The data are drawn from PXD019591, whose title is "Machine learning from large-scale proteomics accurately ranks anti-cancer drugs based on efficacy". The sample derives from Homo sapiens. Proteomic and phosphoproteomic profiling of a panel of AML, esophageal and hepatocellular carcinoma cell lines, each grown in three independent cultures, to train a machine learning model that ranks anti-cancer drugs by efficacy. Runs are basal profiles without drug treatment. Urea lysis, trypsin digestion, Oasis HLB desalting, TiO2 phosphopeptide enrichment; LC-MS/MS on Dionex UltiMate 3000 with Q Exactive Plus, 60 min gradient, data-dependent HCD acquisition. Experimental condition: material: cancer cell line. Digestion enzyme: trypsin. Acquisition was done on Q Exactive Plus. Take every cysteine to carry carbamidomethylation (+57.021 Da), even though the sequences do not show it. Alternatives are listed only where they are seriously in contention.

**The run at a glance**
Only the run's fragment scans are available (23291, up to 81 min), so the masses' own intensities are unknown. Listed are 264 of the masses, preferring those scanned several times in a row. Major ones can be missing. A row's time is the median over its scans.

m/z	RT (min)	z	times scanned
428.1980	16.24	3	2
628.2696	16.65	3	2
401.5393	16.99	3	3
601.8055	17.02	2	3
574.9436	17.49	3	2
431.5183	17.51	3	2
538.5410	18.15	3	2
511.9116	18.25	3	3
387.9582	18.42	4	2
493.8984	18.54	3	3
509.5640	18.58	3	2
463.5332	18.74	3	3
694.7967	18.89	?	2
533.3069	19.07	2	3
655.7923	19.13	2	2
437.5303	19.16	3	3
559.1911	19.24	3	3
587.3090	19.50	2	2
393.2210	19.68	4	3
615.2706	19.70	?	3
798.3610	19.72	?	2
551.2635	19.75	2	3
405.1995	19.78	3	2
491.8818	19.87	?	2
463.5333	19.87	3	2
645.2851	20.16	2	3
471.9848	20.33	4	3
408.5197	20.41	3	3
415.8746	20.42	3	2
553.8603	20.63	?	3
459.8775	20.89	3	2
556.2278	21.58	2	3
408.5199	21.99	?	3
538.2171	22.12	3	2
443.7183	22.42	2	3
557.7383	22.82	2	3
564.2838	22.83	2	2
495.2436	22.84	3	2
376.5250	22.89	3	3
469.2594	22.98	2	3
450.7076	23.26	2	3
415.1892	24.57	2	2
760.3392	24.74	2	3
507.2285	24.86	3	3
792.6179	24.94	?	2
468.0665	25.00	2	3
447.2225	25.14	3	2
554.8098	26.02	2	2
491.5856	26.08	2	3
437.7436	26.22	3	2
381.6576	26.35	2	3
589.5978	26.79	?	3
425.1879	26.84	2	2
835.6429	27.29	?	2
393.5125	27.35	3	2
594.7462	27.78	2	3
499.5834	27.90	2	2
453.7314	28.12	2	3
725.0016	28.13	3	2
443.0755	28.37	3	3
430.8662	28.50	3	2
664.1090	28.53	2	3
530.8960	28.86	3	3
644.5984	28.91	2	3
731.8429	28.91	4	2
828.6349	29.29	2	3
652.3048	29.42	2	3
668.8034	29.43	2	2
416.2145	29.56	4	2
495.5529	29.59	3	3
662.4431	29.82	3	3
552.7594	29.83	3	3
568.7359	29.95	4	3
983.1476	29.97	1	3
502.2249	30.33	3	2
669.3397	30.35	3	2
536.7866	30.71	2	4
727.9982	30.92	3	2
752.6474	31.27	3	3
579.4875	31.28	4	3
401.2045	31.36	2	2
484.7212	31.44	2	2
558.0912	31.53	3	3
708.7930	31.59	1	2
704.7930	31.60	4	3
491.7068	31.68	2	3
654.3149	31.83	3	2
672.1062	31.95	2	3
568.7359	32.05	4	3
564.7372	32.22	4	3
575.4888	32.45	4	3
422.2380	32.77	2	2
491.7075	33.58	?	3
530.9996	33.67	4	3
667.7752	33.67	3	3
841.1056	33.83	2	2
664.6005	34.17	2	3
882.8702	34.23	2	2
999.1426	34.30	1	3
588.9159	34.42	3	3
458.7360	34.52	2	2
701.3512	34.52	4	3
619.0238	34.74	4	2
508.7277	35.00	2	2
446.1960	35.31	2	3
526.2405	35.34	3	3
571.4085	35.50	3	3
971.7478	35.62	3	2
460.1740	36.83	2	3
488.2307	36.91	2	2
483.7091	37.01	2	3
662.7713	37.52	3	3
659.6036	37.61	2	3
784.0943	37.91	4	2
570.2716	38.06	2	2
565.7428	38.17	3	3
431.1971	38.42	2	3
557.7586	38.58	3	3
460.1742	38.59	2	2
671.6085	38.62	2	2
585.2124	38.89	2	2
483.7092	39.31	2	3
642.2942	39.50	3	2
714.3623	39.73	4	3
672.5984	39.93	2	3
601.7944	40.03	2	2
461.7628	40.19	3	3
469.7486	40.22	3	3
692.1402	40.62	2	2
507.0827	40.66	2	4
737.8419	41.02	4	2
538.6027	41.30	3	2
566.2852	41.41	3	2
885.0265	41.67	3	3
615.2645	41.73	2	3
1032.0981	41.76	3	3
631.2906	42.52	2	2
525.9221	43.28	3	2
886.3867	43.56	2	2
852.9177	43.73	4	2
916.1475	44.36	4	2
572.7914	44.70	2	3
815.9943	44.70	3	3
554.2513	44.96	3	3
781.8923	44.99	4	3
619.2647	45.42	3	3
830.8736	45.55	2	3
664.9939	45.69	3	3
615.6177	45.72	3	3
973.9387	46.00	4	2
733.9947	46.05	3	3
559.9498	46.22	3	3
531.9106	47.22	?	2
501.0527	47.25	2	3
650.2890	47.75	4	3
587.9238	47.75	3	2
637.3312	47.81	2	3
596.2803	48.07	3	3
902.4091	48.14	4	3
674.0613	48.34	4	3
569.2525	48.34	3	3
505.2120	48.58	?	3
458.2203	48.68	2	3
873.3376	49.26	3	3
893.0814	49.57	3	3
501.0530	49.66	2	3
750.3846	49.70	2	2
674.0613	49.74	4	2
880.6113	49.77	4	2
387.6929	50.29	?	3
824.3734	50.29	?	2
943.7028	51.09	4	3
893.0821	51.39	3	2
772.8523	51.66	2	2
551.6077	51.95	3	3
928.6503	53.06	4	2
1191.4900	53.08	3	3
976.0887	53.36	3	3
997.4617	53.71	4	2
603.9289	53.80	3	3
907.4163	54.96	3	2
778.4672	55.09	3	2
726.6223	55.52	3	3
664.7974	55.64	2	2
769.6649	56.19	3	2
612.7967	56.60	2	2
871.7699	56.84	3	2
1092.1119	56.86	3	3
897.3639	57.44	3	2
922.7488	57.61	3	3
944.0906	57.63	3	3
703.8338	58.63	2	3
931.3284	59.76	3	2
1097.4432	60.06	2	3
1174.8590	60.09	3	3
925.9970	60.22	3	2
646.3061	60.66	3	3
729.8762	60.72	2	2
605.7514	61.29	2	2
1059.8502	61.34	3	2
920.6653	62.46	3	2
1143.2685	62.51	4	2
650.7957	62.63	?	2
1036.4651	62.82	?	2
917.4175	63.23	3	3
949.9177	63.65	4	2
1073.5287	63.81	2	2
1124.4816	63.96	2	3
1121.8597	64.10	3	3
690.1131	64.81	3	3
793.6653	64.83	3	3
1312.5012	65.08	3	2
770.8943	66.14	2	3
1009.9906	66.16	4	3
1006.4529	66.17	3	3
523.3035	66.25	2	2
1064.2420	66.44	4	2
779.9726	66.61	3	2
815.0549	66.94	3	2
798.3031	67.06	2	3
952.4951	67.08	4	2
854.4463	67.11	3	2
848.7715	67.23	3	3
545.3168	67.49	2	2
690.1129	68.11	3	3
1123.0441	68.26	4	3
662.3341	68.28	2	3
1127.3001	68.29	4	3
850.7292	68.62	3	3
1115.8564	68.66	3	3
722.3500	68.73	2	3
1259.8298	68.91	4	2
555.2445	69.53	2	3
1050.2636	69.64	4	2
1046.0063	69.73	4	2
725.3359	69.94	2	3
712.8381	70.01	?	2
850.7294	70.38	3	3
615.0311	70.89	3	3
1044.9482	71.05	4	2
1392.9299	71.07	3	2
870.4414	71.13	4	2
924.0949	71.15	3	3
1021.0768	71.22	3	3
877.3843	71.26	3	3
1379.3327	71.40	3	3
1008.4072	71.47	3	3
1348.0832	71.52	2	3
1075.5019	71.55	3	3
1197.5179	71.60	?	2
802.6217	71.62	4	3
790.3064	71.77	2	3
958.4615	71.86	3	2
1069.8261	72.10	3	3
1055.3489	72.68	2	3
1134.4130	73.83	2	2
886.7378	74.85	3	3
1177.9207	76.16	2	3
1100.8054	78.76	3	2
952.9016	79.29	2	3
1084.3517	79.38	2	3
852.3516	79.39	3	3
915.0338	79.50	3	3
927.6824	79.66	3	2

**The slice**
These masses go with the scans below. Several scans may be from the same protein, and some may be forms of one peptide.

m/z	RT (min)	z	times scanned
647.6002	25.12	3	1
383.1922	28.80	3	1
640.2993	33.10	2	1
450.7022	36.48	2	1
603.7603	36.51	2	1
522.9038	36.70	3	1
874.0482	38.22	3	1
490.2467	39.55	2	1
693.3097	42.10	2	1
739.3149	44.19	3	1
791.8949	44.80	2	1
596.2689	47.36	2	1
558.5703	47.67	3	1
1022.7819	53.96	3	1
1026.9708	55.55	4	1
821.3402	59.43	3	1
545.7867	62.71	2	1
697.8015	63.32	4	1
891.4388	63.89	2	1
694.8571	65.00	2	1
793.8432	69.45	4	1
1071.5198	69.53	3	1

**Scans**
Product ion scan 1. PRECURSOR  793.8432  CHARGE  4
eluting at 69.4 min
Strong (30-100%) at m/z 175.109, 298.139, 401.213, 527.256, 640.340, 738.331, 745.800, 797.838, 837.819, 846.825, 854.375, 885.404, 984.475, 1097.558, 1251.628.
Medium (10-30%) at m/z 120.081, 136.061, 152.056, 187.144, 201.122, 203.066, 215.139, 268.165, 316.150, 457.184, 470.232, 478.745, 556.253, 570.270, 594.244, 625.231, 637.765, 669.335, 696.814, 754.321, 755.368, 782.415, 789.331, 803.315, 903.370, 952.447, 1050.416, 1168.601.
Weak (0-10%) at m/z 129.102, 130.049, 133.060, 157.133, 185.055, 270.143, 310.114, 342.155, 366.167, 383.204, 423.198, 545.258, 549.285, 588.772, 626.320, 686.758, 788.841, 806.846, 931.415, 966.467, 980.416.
Peaks accounted for: 401.213 is y3 | 625.231 is y5 | 686.758 is y11^2+ | 203.066 is b2 | 316.150 is b3 | 738.331 is b7 | 885.404 is b8 | 984.475 is b9 | 1097.558 is b10 | 549.285 is b10^2+ | 1168.601 is b11 | 383.204 is y3-18 | 470.232 is y4-98 | 527.256 is y5-98 | 640.340 is y6-98 | 755.368 is y7-98 | 1050.416 is y9-98 | 594.244 is y10-98^2+ | 637.765 is y11-98^2+ | 745.800 is y13-98^2+ | 803.315 is y14-98^2+ | 846.825 is y15-98^2+ | 903.370 is y16-98^2+ | 185.055 is b2-18 | 298.139 is b3-18 | 966.467 is b9-18 | 1251.628 is b12-18 | 626.320 is b12-18^2+ | 789.331 is p-18^4+ | 187.144 is internal TL-28 | 201.122 is internal SL | 215.139 is internal TL | 310.114 is internal DGH | 342.155 is internal GHF | 423.198 is internal LDGH | 457.184 is internal DGHF | 120.081 is F immonium
Peptide call: DSLLDGHFVLATLSDTDSHS[+79.9663]QDLGS[+79.9663]PER
Conf.: 0.98

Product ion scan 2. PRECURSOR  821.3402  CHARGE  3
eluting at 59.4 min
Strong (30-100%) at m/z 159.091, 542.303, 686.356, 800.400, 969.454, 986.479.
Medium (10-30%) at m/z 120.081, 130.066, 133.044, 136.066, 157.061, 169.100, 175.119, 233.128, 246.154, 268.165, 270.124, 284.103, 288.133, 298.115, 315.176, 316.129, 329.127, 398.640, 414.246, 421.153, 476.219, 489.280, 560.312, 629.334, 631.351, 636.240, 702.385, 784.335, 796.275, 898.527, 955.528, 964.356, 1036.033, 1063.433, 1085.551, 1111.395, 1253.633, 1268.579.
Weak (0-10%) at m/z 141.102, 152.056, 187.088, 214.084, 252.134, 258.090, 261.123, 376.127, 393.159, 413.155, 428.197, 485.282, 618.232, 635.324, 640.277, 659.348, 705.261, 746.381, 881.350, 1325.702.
Peaks accounted for: 175.119 is y1 | 246.154 is y2 | 413.155 is y3 | 640.277 is y6 | 784.335 is y8 | 316.129 is b2 | 1111.395 is b8 | 315.176 is y3-98 | 414.246 is y4-98 | 485.282 is y5-98 | 542.303 is y6-98 | 629.334 is y7-98 | 686.356 is y8-98 | 800.400 is y9-98 | 881.350 is y9-17 | 986.479 is y10-98 | 1085.551 is y11-98 | 1253.633 is y13-98 | 298.115 is b2-18 | 288.133 is a2 | 233.128 is internal PY-28 | 258.090 is internal CP | 261.123 is internal PY | 268.165 is internal PAV | 329.127 is internal CPA | 376.127 is internal CSQ | 421.153 is internal PYC | 428.197 is internal CPAV | 636.240 is internal PYCSQ | 796.275 is internal PYCSQC | 133.044 is C(cam) immonium | 159.091 is W immonium
Peptide call: EWPYCSQCPAVWNGSGAVS[+79.9663]AR
Conf.: 0.99

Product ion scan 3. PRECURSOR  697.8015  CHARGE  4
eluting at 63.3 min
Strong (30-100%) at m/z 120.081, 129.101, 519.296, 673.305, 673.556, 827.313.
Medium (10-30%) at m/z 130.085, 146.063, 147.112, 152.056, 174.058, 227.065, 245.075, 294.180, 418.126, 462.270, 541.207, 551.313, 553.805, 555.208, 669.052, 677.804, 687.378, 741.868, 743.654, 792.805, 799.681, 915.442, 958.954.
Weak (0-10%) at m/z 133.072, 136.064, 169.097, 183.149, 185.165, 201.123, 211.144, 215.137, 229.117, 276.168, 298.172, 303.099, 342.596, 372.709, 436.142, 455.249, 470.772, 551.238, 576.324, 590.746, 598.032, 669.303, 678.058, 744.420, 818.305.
Peaks accounted for: 147.112 is y1 | 294.180 is y2 | 462.270 is y4 | 687.378 is y6 | 470.772 is y8^2+ | 519.296 is y9^2+ | 129.101 is y1-18 | 130.085 is y1-17 | 276.168 is y2-18 | 553.805 is y10-98^2+ | 741.868 is y14-98^2+ | 673.305 is p-98^4+ | 169.097 is internal PA | 183.149 is internal PL-28 | 201.123 is internal DL-28 | 211.144 is internal PL | 227.065 is internal ED-18 | 229.117 is internal DL | 245.075 is internal ED | 576.324 is internal PPRPQ | 120.081 is F immonium | 673.556 is p-98^4+ isotope
Peptide call: MEDLDQS[+79.9663]PLVSSSDS[+79.9663]PPRPQPAFK
Conf.: 0.80

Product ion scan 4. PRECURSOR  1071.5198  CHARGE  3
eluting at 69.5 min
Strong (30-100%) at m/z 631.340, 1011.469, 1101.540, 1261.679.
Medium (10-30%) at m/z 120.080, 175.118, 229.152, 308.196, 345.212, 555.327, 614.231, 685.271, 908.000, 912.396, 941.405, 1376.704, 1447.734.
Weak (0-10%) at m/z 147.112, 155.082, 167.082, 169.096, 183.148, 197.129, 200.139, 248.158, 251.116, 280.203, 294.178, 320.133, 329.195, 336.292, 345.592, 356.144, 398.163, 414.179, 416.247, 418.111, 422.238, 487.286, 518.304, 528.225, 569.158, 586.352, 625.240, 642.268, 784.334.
Peaks accounted for: 175.118 is y1 | 518.304 is y8^2+ | 1261.679 is y10 | 631.340 is y10^2+ | 1376.704 is y11 | 1447.734 is y12 | 1101.540 is y19^2+ | 251.116 is b2 | 418.111 is b3 | 614.231 is b5 | 685.271 is b6 | 784.334 is b7 | 912.396 is b8 | 1011.469 is b9 | 320.133 is b3-98 | 155.082 is internal PG | 197.129 is internal PV | 356.144 is internal PEE | 414.179 is internal PGMQ | 528.225 is internal PGMQN | 642.268 is internal PGMQNN | 120.080 is F immonium
Peptide call: [+42.0106]-AHS[+79.9663]PVAVQVPGMQNNIADPEELFTKLER
Conf.: 0.90

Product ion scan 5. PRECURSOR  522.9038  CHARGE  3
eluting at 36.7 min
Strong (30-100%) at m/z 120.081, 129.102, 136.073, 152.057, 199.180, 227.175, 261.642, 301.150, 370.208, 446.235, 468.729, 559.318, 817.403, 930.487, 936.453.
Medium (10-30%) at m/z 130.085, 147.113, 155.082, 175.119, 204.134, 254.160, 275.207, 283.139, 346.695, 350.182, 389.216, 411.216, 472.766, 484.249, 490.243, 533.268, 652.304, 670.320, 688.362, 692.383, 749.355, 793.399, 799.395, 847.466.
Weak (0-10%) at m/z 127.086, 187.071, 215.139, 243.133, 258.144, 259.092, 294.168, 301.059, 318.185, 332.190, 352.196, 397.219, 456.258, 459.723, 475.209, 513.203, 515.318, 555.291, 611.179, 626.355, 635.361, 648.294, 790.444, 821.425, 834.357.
Peaks accounted for: 147.113 is y1 | 204.134 is y2 | 294.168 is b2 | 261.642 is b4^2+ | 635.361 is b5 | 318.185 is b5^2+ | 692.383 is b6 | 346.695 is b6^2+ | 821.425 is b7 | 411.216 is b7^2+ | 936.453 is b8 | 468.729 is b8^2+ | 129.102 is y1-18 | 130.085 is y1-17 | 370.208 is y4-98 | 533.268 is y5-98 | 648.294 is y6-98 | 834.357 is y8-98 | 459.723 is b8-18^2+ | 490.243 is p-98^3+
Peptide call: HRLDLGEDYPS[+79.9663]GK
Conf.: 0.99

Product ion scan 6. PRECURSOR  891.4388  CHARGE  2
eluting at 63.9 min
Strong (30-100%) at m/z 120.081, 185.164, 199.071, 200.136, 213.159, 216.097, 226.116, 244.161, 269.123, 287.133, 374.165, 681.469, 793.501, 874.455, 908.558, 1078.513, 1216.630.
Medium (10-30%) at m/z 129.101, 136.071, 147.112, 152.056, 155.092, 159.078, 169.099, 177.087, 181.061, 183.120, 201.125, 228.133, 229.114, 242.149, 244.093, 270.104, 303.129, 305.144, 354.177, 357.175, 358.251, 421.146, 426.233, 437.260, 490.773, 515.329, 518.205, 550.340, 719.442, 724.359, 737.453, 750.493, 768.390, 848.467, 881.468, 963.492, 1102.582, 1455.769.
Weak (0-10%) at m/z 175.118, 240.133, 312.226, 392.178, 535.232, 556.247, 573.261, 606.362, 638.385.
Peaks accounted for: 177.087 is y2 | 305.144 is y3 | 392.178 is y4 | 213.159 is b2 | 312.226 is b3 | 963.492 is b9 | 1078.513 is b10 | 159.078 is y2-18 | 287.133 is y3-18 | 374.165 is y4-18 | 573.261 is y6-18 | 638.385 is b7-98 | 737.453 is b8-98 | 185.164 is a2 | 303.129 is internal SQS | 357.175 is internal QDL
Peptide call: VIVGSLS[+79.9663]VQDLQASQSA
Conf.: 0.85
Next best: VIVGS[+79.9663]LSVQDLQASQSA 0.10
Positional isomers that this scan does not fully resolve.

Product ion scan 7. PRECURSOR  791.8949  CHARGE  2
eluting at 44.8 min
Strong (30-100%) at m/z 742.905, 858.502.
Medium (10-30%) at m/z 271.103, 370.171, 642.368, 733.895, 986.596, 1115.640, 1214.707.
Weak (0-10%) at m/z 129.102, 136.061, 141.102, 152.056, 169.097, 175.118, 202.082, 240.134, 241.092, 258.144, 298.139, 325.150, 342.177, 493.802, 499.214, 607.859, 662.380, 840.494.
Peaks accounted for: 175.118 is y1 | 662.380 is y6 | 858.502 is y8 | 986.596 is y9 | 493.802 is y9^2+ | 1115.640 is y10 | 1214.707 is y11 | 607.859 is y11^2+ | 202.082 is b2 | 840.494 is y8-18 | 642.368 is y12-98^2+ | 271.103 is b3-98 | 370.171 is b4-98 | 499.214 is b5-98 | 742.905 is p-98^2+ | 240.134 is internal EK-18 | 258.144 is internal EK
Peptide call: SNS[+79.9663]VEKPVSSILSR
Conf.: 0.99

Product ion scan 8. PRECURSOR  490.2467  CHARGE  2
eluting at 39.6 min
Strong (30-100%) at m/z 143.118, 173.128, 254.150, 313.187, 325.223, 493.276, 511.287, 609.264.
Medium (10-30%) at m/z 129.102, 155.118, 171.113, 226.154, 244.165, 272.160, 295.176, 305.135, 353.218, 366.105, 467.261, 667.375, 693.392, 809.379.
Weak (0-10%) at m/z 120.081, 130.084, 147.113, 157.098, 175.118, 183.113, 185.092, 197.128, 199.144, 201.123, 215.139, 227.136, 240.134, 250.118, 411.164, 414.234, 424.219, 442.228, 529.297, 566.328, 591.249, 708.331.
Peaks accounted for: none
Peptide call: unassigned

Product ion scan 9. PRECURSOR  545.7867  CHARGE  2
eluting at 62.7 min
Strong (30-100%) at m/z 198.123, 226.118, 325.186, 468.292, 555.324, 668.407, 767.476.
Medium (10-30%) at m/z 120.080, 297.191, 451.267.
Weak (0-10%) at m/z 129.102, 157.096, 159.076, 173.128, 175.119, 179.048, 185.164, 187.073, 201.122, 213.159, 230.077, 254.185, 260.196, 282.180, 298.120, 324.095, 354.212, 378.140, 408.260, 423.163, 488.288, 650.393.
Peaks accounted for: 260.196 is y2 | 468.292 is y4 | 668.407 is y6 | 423.163 is b3 | 129.102 is y1-18 | 451.267 is y4-17 | 650.393 is y6-18 | 325.186 is b3-98
Peptide call: LT[+79.9663]QTVAHLK
Conf.: 0.90

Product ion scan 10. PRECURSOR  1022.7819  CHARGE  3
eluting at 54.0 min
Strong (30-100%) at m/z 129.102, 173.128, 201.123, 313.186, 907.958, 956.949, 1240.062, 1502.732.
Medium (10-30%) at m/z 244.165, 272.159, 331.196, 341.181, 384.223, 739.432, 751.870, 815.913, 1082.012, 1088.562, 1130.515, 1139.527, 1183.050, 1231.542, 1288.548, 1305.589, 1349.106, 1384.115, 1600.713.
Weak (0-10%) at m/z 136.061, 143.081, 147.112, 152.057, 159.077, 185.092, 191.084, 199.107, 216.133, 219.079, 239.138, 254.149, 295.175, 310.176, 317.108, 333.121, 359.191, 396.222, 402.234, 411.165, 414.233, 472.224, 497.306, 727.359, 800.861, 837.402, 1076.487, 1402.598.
Peaks accounted for: 147.112 is y1 | 244.165 is y2 | 411.165 is y3 | 837.402 is y7 | 1402.598 is y12 | 1600.713 is y14 | 800.861 is y14^2+ | 956.949 is y17^2+ | 201.123 is b2 | 272.159 is b3 | 359.191 is b4 | 129.102 is y1-18 | 313.186 is y3-98 | 384.223 is y4-98 | 497.306 is y5-98 | 739.432 is y7-98 | 1088.562 is y10-98 | 1502.732 is y14-98 | 751.870 is y14-98^2+ | 815.913 is y15-98^2+ | 907.958 is y17-98^2+ | 1082.012 is y20-98^2+ | 1139.527 is y21-98^2+ | 1183.050 is y22-98^2+ | 1240.062 is y23-98^2+ | 1305.589 is y24-98^2+ | 1349.106 is y25-98^2+ | 254.149 is b3-18 | 341.181 is b4-18 | 472.224 is b5-18 | 173.128 is a2 | 331.196 is a4 | 159.077 is internal AS | 185.092 is internal PS | 191.084 is internal SM-28 | 199.107 is internal TP | 216.133 is internal SK | 219.079 is internal SM | 317.108 is internal NSD | 333.121 is internal SMN | 414.233 is internal TPSK
Peptide call: SLASMNSDCSTPSKPTSESFDLELAS[+79.9663]PK
Conf.: 0.99

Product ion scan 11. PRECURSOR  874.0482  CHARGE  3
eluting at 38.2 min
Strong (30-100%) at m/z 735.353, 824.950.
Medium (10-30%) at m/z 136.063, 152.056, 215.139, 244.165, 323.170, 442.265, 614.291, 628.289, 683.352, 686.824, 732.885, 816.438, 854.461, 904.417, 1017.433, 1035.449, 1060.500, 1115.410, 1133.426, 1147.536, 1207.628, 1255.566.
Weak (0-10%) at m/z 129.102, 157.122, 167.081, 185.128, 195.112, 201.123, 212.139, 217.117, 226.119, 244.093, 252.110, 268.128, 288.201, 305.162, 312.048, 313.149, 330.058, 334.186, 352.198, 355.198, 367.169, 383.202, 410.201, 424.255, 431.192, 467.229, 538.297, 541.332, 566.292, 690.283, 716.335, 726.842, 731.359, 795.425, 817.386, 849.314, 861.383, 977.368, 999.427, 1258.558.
Peaks accounted for: 215.139 is y2 | 352.198 is y3 | 716.335 is y6 | 817.386 is y7 | 904.417 is y8 | 1060.500 is y10 | 1147.536 is y11 | 686.824 is y13^2+ | 735.353 is y14^2+ | 367.169 is b3 | 849.314 is b7 | 977.368 is b8 | 334.186 is y3-18 | 1258.558 is y12-17 | 726.842 is y14-17^2+ | 1133.426 is b10-18 | 313.149 is internal PQS | 323.170 is internal PPQ | 410.201 is internal SPPQ | 566.292 is internal PPQSGV
Peptide call: TQHSS[+79.9663]LDQSSPPQSGVSTSYNHPV
Conf.: 0.50
Next best: TQHS[+79.9663]SLDQSSPPQSGVSTSYNHPV 0.45
Positional isomers that this scan does not fully resolve.

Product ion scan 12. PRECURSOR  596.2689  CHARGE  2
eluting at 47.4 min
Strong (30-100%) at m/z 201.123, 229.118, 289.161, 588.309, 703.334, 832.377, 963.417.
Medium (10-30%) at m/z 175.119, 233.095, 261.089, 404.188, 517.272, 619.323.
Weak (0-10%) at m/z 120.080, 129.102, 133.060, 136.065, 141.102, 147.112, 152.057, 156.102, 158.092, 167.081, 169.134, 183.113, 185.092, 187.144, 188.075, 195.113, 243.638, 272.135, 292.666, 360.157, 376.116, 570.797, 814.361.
Peaks accounted for: 175.119 is y1 | 289.161 is y2 | 404.188 is y3 | 517.272 is y4 | 588.309 is y5 | 703.334 is y6 | 832.377 is y7 | 963.417 is y8 | 229.118 is b2 | 360.157 is b3 | 158.092 is y1-17 | 272.135 is y2-17 | 814.361 is y7-18 | 201.123 is a2 | 233.095 is internal ME-28 | 261.089 is internal ME | 376.116 is internal MED
Peptide call: DIMEDAIDNR
Conf.: 0.99

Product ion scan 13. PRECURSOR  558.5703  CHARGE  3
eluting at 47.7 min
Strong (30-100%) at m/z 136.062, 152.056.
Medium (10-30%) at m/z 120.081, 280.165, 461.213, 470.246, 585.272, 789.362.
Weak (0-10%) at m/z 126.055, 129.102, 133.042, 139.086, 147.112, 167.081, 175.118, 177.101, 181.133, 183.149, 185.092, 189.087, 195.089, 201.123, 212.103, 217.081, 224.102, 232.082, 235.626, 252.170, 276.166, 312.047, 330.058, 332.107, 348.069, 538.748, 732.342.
Peaks accounted for: 175.118 is y1 | 276.166 is y2 | 470.246 is y4 | 235.626 is y4^2+ | 585.272 is y5 | 732.342 is y6 | 789.362 is y7 | 185.092 is b2 | 538.748 is y10-18^2+ | 167.081 is b2-18 | 280.165 is b3-18 | 120.081 is F immonium
Peptide call: SPIS[+79.9663]N[+0.9840]GTFGFDGHTR
Conf.: 0.85

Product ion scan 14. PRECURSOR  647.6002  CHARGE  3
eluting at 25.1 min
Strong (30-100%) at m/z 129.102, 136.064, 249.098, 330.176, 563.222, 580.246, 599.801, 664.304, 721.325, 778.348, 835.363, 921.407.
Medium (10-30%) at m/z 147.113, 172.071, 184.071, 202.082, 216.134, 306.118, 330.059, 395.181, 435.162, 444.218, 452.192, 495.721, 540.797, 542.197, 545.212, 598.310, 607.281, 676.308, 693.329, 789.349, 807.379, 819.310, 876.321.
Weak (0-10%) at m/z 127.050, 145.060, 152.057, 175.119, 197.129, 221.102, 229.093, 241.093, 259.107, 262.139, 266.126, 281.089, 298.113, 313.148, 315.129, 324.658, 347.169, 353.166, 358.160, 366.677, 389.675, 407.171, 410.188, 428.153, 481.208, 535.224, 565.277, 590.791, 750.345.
Peaks accounted for: 147.113 is y1 | 428.153 is y3 | 542.197 is y4 | 819.310 is y7 | 876.321 is y8 | 266.126 is b2 | 452.192 is b4 | 580.246 is b5 | 693.329 is b6 | 347.169 is b6^2+ | 750.345 is b7 | 807.379 is b8 | 921.407 is b10 | 129.102 is y1-18 | 216.134 is y2-98 | 330.176 is y3-98 | 444.218 is y4-98 | 607.281 is y5-98 | 664.304 is y6-98 | 721.325 is y7-98 | 778.348 is y8-98 | 389.675 is y8-98^2+ | 835.363 is y9-98 | 249.098 is b2-17 | 306.118 is b3-17 | 435.162 is b4-17 | 563.222 is b5-17 | 676.308 is b6-17 | 366.677 is b7-18^2+ | 789.349 is b8-18 | 395.181 is b8-18^2+ | 495.721 is b11-18^2+ | 127.050 is internal GS-18 | 145.060 is internal GS | 172.071 is internal GGG | 184.071 is internal GGS-18 | 202.082 is internal GGS | 229.093 is internal NN | 315.129 is internal GEQ
Peptide call: QHGEQLGGGGSGGGGYNNS[+79.9663]K
Conf.: 0.99

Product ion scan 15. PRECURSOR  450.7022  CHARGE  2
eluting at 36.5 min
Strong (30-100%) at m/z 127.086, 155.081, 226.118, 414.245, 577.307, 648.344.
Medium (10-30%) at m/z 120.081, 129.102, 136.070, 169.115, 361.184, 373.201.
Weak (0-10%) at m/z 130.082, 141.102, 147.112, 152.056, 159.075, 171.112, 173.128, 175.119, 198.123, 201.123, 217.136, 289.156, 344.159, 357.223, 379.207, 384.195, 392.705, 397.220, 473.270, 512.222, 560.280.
Peaks accounted for: 175.119 is y1 | 512.222 is y4 | 155.081 is b2 | 226.118 is b3 | 357.223 is y3-98 | 414.245 is y4-98 | 577.307 is y5-98 | 289.156 is y5-98^2+ | 648.344 is y6-98 | 373.201 is y7-98^2+ | 127.086 is a2 | 198.123 is a3 | 171.112 is internal GL
Peptide call: GPAYGLS[+79.9663]R
Conf.: 0.99

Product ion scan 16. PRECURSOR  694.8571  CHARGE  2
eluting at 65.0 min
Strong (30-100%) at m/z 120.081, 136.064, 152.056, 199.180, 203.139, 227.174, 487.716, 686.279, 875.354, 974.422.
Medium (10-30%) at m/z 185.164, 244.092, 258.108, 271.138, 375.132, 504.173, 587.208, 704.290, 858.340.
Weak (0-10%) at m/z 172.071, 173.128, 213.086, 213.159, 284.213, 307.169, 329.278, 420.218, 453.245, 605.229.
Peaks accounted for: 203.139 is y2 | 375.132 is b3 | 504.173 is b4 | 704.290 is b6 | 875.354 is b8 | 974.422 is b9 | 587.208 is b5-18 | 686.279 is b6-18 | 172.071 is internal GN | 185.164 is internal VL-28 | 199.180 is internal LL-28 | 213.159 is internal VL | 227.174 is internal LL | 244.092 is internal DQ | 258.108 is internal QE | 271.138 is internal VGN
Peptide call: MDQETVGNVVLLA
Conf.: 0.99

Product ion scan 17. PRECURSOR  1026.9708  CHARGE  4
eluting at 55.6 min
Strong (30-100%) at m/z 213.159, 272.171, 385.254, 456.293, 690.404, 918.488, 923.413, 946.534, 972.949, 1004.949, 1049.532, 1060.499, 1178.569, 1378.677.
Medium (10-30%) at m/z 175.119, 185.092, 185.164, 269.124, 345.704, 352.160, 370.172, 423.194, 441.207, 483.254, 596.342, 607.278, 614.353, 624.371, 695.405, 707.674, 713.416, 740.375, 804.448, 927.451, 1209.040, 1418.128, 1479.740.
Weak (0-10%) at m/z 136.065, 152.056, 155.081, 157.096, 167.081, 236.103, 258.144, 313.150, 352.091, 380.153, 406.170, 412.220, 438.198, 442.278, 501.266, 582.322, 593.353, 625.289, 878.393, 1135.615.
Peaks accounted for: 175.119 is y1 | 272.171 is y2 | 385.254 is y3 | 456.293 is y4 | 593.353 is y5 | 690.404 is y6 | 345.704 is y6^2+ | 804.448 is y7 | 918.488 is y8 | 1049.532 is y9 | 1178.569 is y10 | 1378.677 is y12 | 1479.740 is y13 | 740.375 is y13^2+ | 927.451 is y17^2+ | 1209.040 is y22^2+ | 213.159 is b2 | 713.416 is b8 | 624.371 is b7-18 | 695.405 is b8-18 | 1135.615 is b13-18 | 185.164 is a2 | 155.081 is internal PG | 157.096 is internal VG | 167.081 is internal PS-18 | 185.092 is internal PS | 258.144 is internal SVA | 269.124 is internal PGN | 352.091 is internal S[+79.9663]PS | 370.172 is internal PGNT | 441.207 is internal PGNTA
Peptide call: IVVGSSVAPGNTAPS[+79.9663]PSSPTS[+79.9663]PTSDATTSLEMNNPHAIPR
Conf.: 0.25
Next best: IVVGSSVAPGNTAPSPSS[+79.9663]PTS[+79.9663]PTSDATTSLEMNNPHAIPR 0.20; IVVGSSVAPGNT[+79.9663]APSPSSPTS[+79.9663]PTSDATTSLEMNNPHAIPR 0.05
Positional isomers that this scan does not fully resolve.

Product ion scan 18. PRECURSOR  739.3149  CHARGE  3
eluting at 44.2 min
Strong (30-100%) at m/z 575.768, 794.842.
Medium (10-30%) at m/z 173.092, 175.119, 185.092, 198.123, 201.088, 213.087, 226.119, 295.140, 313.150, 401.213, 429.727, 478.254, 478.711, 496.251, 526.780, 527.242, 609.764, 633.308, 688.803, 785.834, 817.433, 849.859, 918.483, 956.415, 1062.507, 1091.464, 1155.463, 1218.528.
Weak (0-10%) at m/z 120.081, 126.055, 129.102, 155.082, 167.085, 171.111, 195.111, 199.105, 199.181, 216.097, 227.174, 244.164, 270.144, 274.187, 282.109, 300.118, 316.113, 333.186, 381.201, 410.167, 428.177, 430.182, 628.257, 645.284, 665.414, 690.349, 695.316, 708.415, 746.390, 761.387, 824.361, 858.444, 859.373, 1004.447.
Peaks accounted for: 175.119 is y1 | 333.186 is y3 | 496.251 is y4 | 633.308 is y5 | 746.390 is y6 | 817.433 is y7 | 918.483 is y8 | 1218.528 is y10 | 609.764 is y10^2+ | 645.284 is y11^2+ | 688.803 is y12^2+ | 794.842 is y14^2+ | 201.088 is b2 | 316.113 is b3 | 628.257 is b6 | 785.834 is y14-18^2+ | 849.859 is y15-18^2+ | 173.092 is a2 | 185.092 is internal PS | 198.123 is internal QP-28 | 213.087 is internal DP | 216.097 is internal SQ | 226.119 is internal QP | 282.109 is internal DPS-18 | 295.140 is internal PSQ-18 | 300.118 is internal DPS | 313.150 is internal PSQ | 428.177 is internal DPSQ
Peptide call: AEDPSQPDSAGY[+79.9663]TALHYASR
Conf.: 0.99

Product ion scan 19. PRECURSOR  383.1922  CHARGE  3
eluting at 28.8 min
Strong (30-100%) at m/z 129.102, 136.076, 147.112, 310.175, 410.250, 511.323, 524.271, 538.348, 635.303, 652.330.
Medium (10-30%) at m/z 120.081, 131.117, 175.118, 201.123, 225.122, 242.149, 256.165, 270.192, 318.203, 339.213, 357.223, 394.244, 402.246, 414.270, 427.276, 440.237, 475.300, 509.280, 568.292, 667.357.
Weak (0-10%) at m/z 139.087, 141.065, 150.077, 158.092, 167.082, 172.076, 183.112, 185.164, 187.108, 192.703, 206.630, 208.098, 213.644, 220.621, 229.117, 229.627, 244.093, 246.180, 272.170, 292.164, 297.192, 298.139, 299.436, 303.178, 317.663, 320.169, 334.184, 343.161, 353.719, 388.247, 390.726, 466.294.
Peaks accounted for: 175.118 is y1 | 303.178 is y2 | 440.237 is y3 | 220.621 is y3^2+ | 568.292 is y4 | 667.357 is y5 | 334.184 is y5^2+ | 390.726 is y6^2+ | 158.092 is y1-17
Peptide call: SS[+79.9663]ILVQHQR
Conf.: 0.50
Next best: S[+79.9663]SILVQHQR 0.40
Positional isomers that this scan does not fully resolve.

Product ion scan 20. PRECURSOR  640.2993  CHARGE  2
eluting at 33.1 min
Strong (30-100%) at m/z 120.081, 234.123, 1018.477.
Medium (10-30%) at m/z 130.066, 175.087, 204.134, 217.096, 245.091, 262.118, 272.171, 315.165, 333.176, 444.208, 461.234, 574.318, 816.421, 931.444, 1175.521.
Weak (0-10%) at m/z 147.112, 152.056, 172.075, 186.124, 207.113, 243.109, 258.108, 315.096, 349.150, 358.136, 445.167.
Peaks accounted for: 147.112 is y1 | 204.134 is y2 | 333.176 is y3 | 461.234 is y4 | 574.318 is y5 | 816.421 is y7 | 931.444 is y8 | 1018.477 is y9 | 262.118 is b2 | 349.150 is b3 | 186.124 is y2-18 | 315.165 is y3-18 | 444.208 is y4-17 | 245.091 is b2-17 | 234.123 is a2 | 243.109 is internal NQ | 258.108 is internal QE | 358.136 is internal DNQ | 445.167 is internal SDNQ | 120.081 is F immonium
Peptide call: NFSDNQLQEGK
Conf.: 0.99

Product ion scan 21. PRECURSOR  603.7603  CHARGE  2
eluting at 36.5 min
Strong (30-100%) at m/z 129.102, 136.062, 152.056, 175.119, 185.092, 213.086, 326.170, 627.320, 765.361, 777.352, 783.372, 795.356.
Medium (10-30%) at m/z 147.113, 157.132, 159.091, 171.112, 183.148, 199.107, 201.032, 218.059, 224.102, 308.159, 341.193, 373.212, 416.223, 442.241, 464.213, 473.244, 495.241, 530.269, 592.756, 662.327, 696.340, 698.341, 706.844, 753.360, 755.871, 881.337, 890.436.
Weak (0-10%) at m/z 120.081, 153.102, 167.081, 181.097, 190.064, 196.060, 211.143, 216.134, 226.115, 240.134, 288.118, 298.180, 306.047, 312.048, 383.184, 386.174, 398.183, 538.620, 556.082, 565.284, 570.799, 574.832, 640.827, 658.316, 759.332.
Peaks accounted for: 175.119 is y1 | 416.223 is y4 | 473.244 is y5 | 530.269 is y6 | 627.320 is y7 | 213.086 is b2 | 326.170 is b3 | 696.340 is y8-98 | 783.372 is y9-98 | 308.159 is b3-18 | 185.092 is a2 | 298.180 is a3
Peptide call: DPLSS[+79.9663]PGGPGSR
Conf.: 0.95

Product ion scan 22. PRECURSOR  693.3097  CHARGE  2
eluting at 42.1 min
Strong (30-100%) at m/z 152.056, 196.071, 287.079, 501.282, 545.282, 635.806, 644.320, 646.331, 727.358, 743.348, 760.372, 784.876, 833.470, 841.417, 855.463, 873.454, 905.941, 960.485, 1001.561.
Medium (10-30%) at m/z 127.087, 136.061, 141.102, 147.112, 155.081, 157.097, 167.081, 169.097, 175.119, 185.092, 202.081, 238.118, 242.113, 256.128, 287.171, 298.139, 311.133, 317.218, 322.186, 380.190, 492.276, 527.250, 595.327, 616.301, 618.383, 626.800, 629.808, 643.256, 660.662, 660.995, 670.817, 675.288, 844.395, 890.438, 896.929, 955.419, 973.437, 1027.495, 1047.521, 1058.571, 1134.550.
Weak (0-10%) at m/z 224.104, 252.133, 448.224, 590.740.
Peaks accounted for: 147.112 is y1 | 317.218 is y3 | 618.383 is y6 | 833.470 is y8 | 1001.561 is y10 | 501.282 is y10^2+ | 1058.571 is y11 | 492.276 is y10-18^2+ | 287.079 is b3-98 | 644.320 is p-98^2+ | 238.118 is internal PAS-18 | 256.128 is internal PAS
Peptide call: S[+79.9663]CGPASQSTLGLK
Conf.: 0.99

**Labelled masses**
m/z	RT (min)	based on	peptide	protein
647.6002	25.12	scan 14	QHGEQLGGGGSGGGGYNNS[+79.9663]K	PUM1
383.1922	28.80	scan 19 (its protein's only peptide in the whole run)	SS[+79.9663]ILVQHQR (site uncertain)	ZNF24 (rests on one peptide)
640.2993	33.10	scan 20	NFSDNQLQEGK	TAGLN2
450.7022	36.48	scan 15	GPAYGLS[+79.9663]R	TAGLN2
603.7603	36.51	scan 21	DPLSS[+79.9663]PGGPGSR	EML3
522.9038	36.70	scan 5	HRLDLGEDYPS[+79.9663]GK	DHX15
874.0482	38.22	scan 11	TQHSS[+79.9663]LDQSSPPQSGVSTSYNHPV (site uncertain)	HDAC4
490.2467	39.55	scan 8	unassigned	-
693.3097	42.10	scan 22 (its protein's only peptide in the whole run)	S[+79.9663]CGPASQSTLGLK	NUSAP1 (rests on one peptide)
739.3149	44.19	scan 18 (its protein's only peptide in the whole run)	AEDPSQPDSAGY[+79.9663]TALHYASR	ANKRD39 (rests on one peptide)
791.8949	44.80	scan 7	SNS[+79.9663]VEKPVSSILSR	EVL
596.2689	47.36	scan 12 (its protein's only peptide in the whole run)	DIMEDAIDNR	STXBP3 (rests on one peptide)
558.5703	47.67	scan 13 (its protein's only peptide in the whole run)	SPIS[+79.9663]N[+0.9840]GTFGFDGHTR	SLC20A2 (rests on one peptide)
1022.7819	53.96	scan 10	SLASMNSDCSTPSKPTSESFDLELAS[+79.9663]PK	DOCK2
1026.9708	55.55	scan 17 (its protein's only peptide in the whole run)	IVVGSSVAPGNTAPS[+79.9663]PSSPTS[+79.9663]PTSDATTSLEMNNPHAIPR (only a guess)	NUMB, if the peptide is right (rests on one peptide)
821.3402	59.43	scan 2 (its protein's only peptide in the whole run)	EWPYCSQCPAVWNGSGAVS[+79.9663]AR	STXBP3 (rests on one peptide)
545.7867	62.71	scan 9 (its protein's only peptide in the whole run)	LT[+79.9663]QTVAHLK	ISG15 (rests on one peptide)
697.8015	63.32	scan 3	MEDLDQS[+79.9663]PLVSSSDS[+79.9663]PPRPQPAFK (uncertain)	RTN4, if the peptide is right
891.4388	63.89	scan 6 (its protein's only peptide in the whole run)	VIVGSLS[+79.9663]VQDLQASQSA (site uncertain)	SLC39A14 (rests on one peptide)
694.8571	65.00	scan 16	MDQETVGNVVLLA	ALOX5AP
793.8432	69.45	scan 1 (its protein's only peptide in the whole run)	DSLLDGHFVLATLSDTDSHS[+79.9663]QDLGS[+79.9663]PER	RAD9A (rests on one peptide)
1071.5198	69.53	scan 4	[+42.0106]-AHS[+79.9663]PVAVQVPGMQNNIADPEELFTKLER	STK26

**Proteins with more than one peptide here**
- Scans 2 and 12: 2 peptides of Syntaxin-binding protein 3 (STXBP3, O00186). These scans cover residues 480-489 and 494-514 of its 592 residues.
- Scans 15 and 20: 2 peptides of Transgelin-2 (TAGLN2, P37802). These scans cover residues 5-12 and 161-171 of its 199 residues.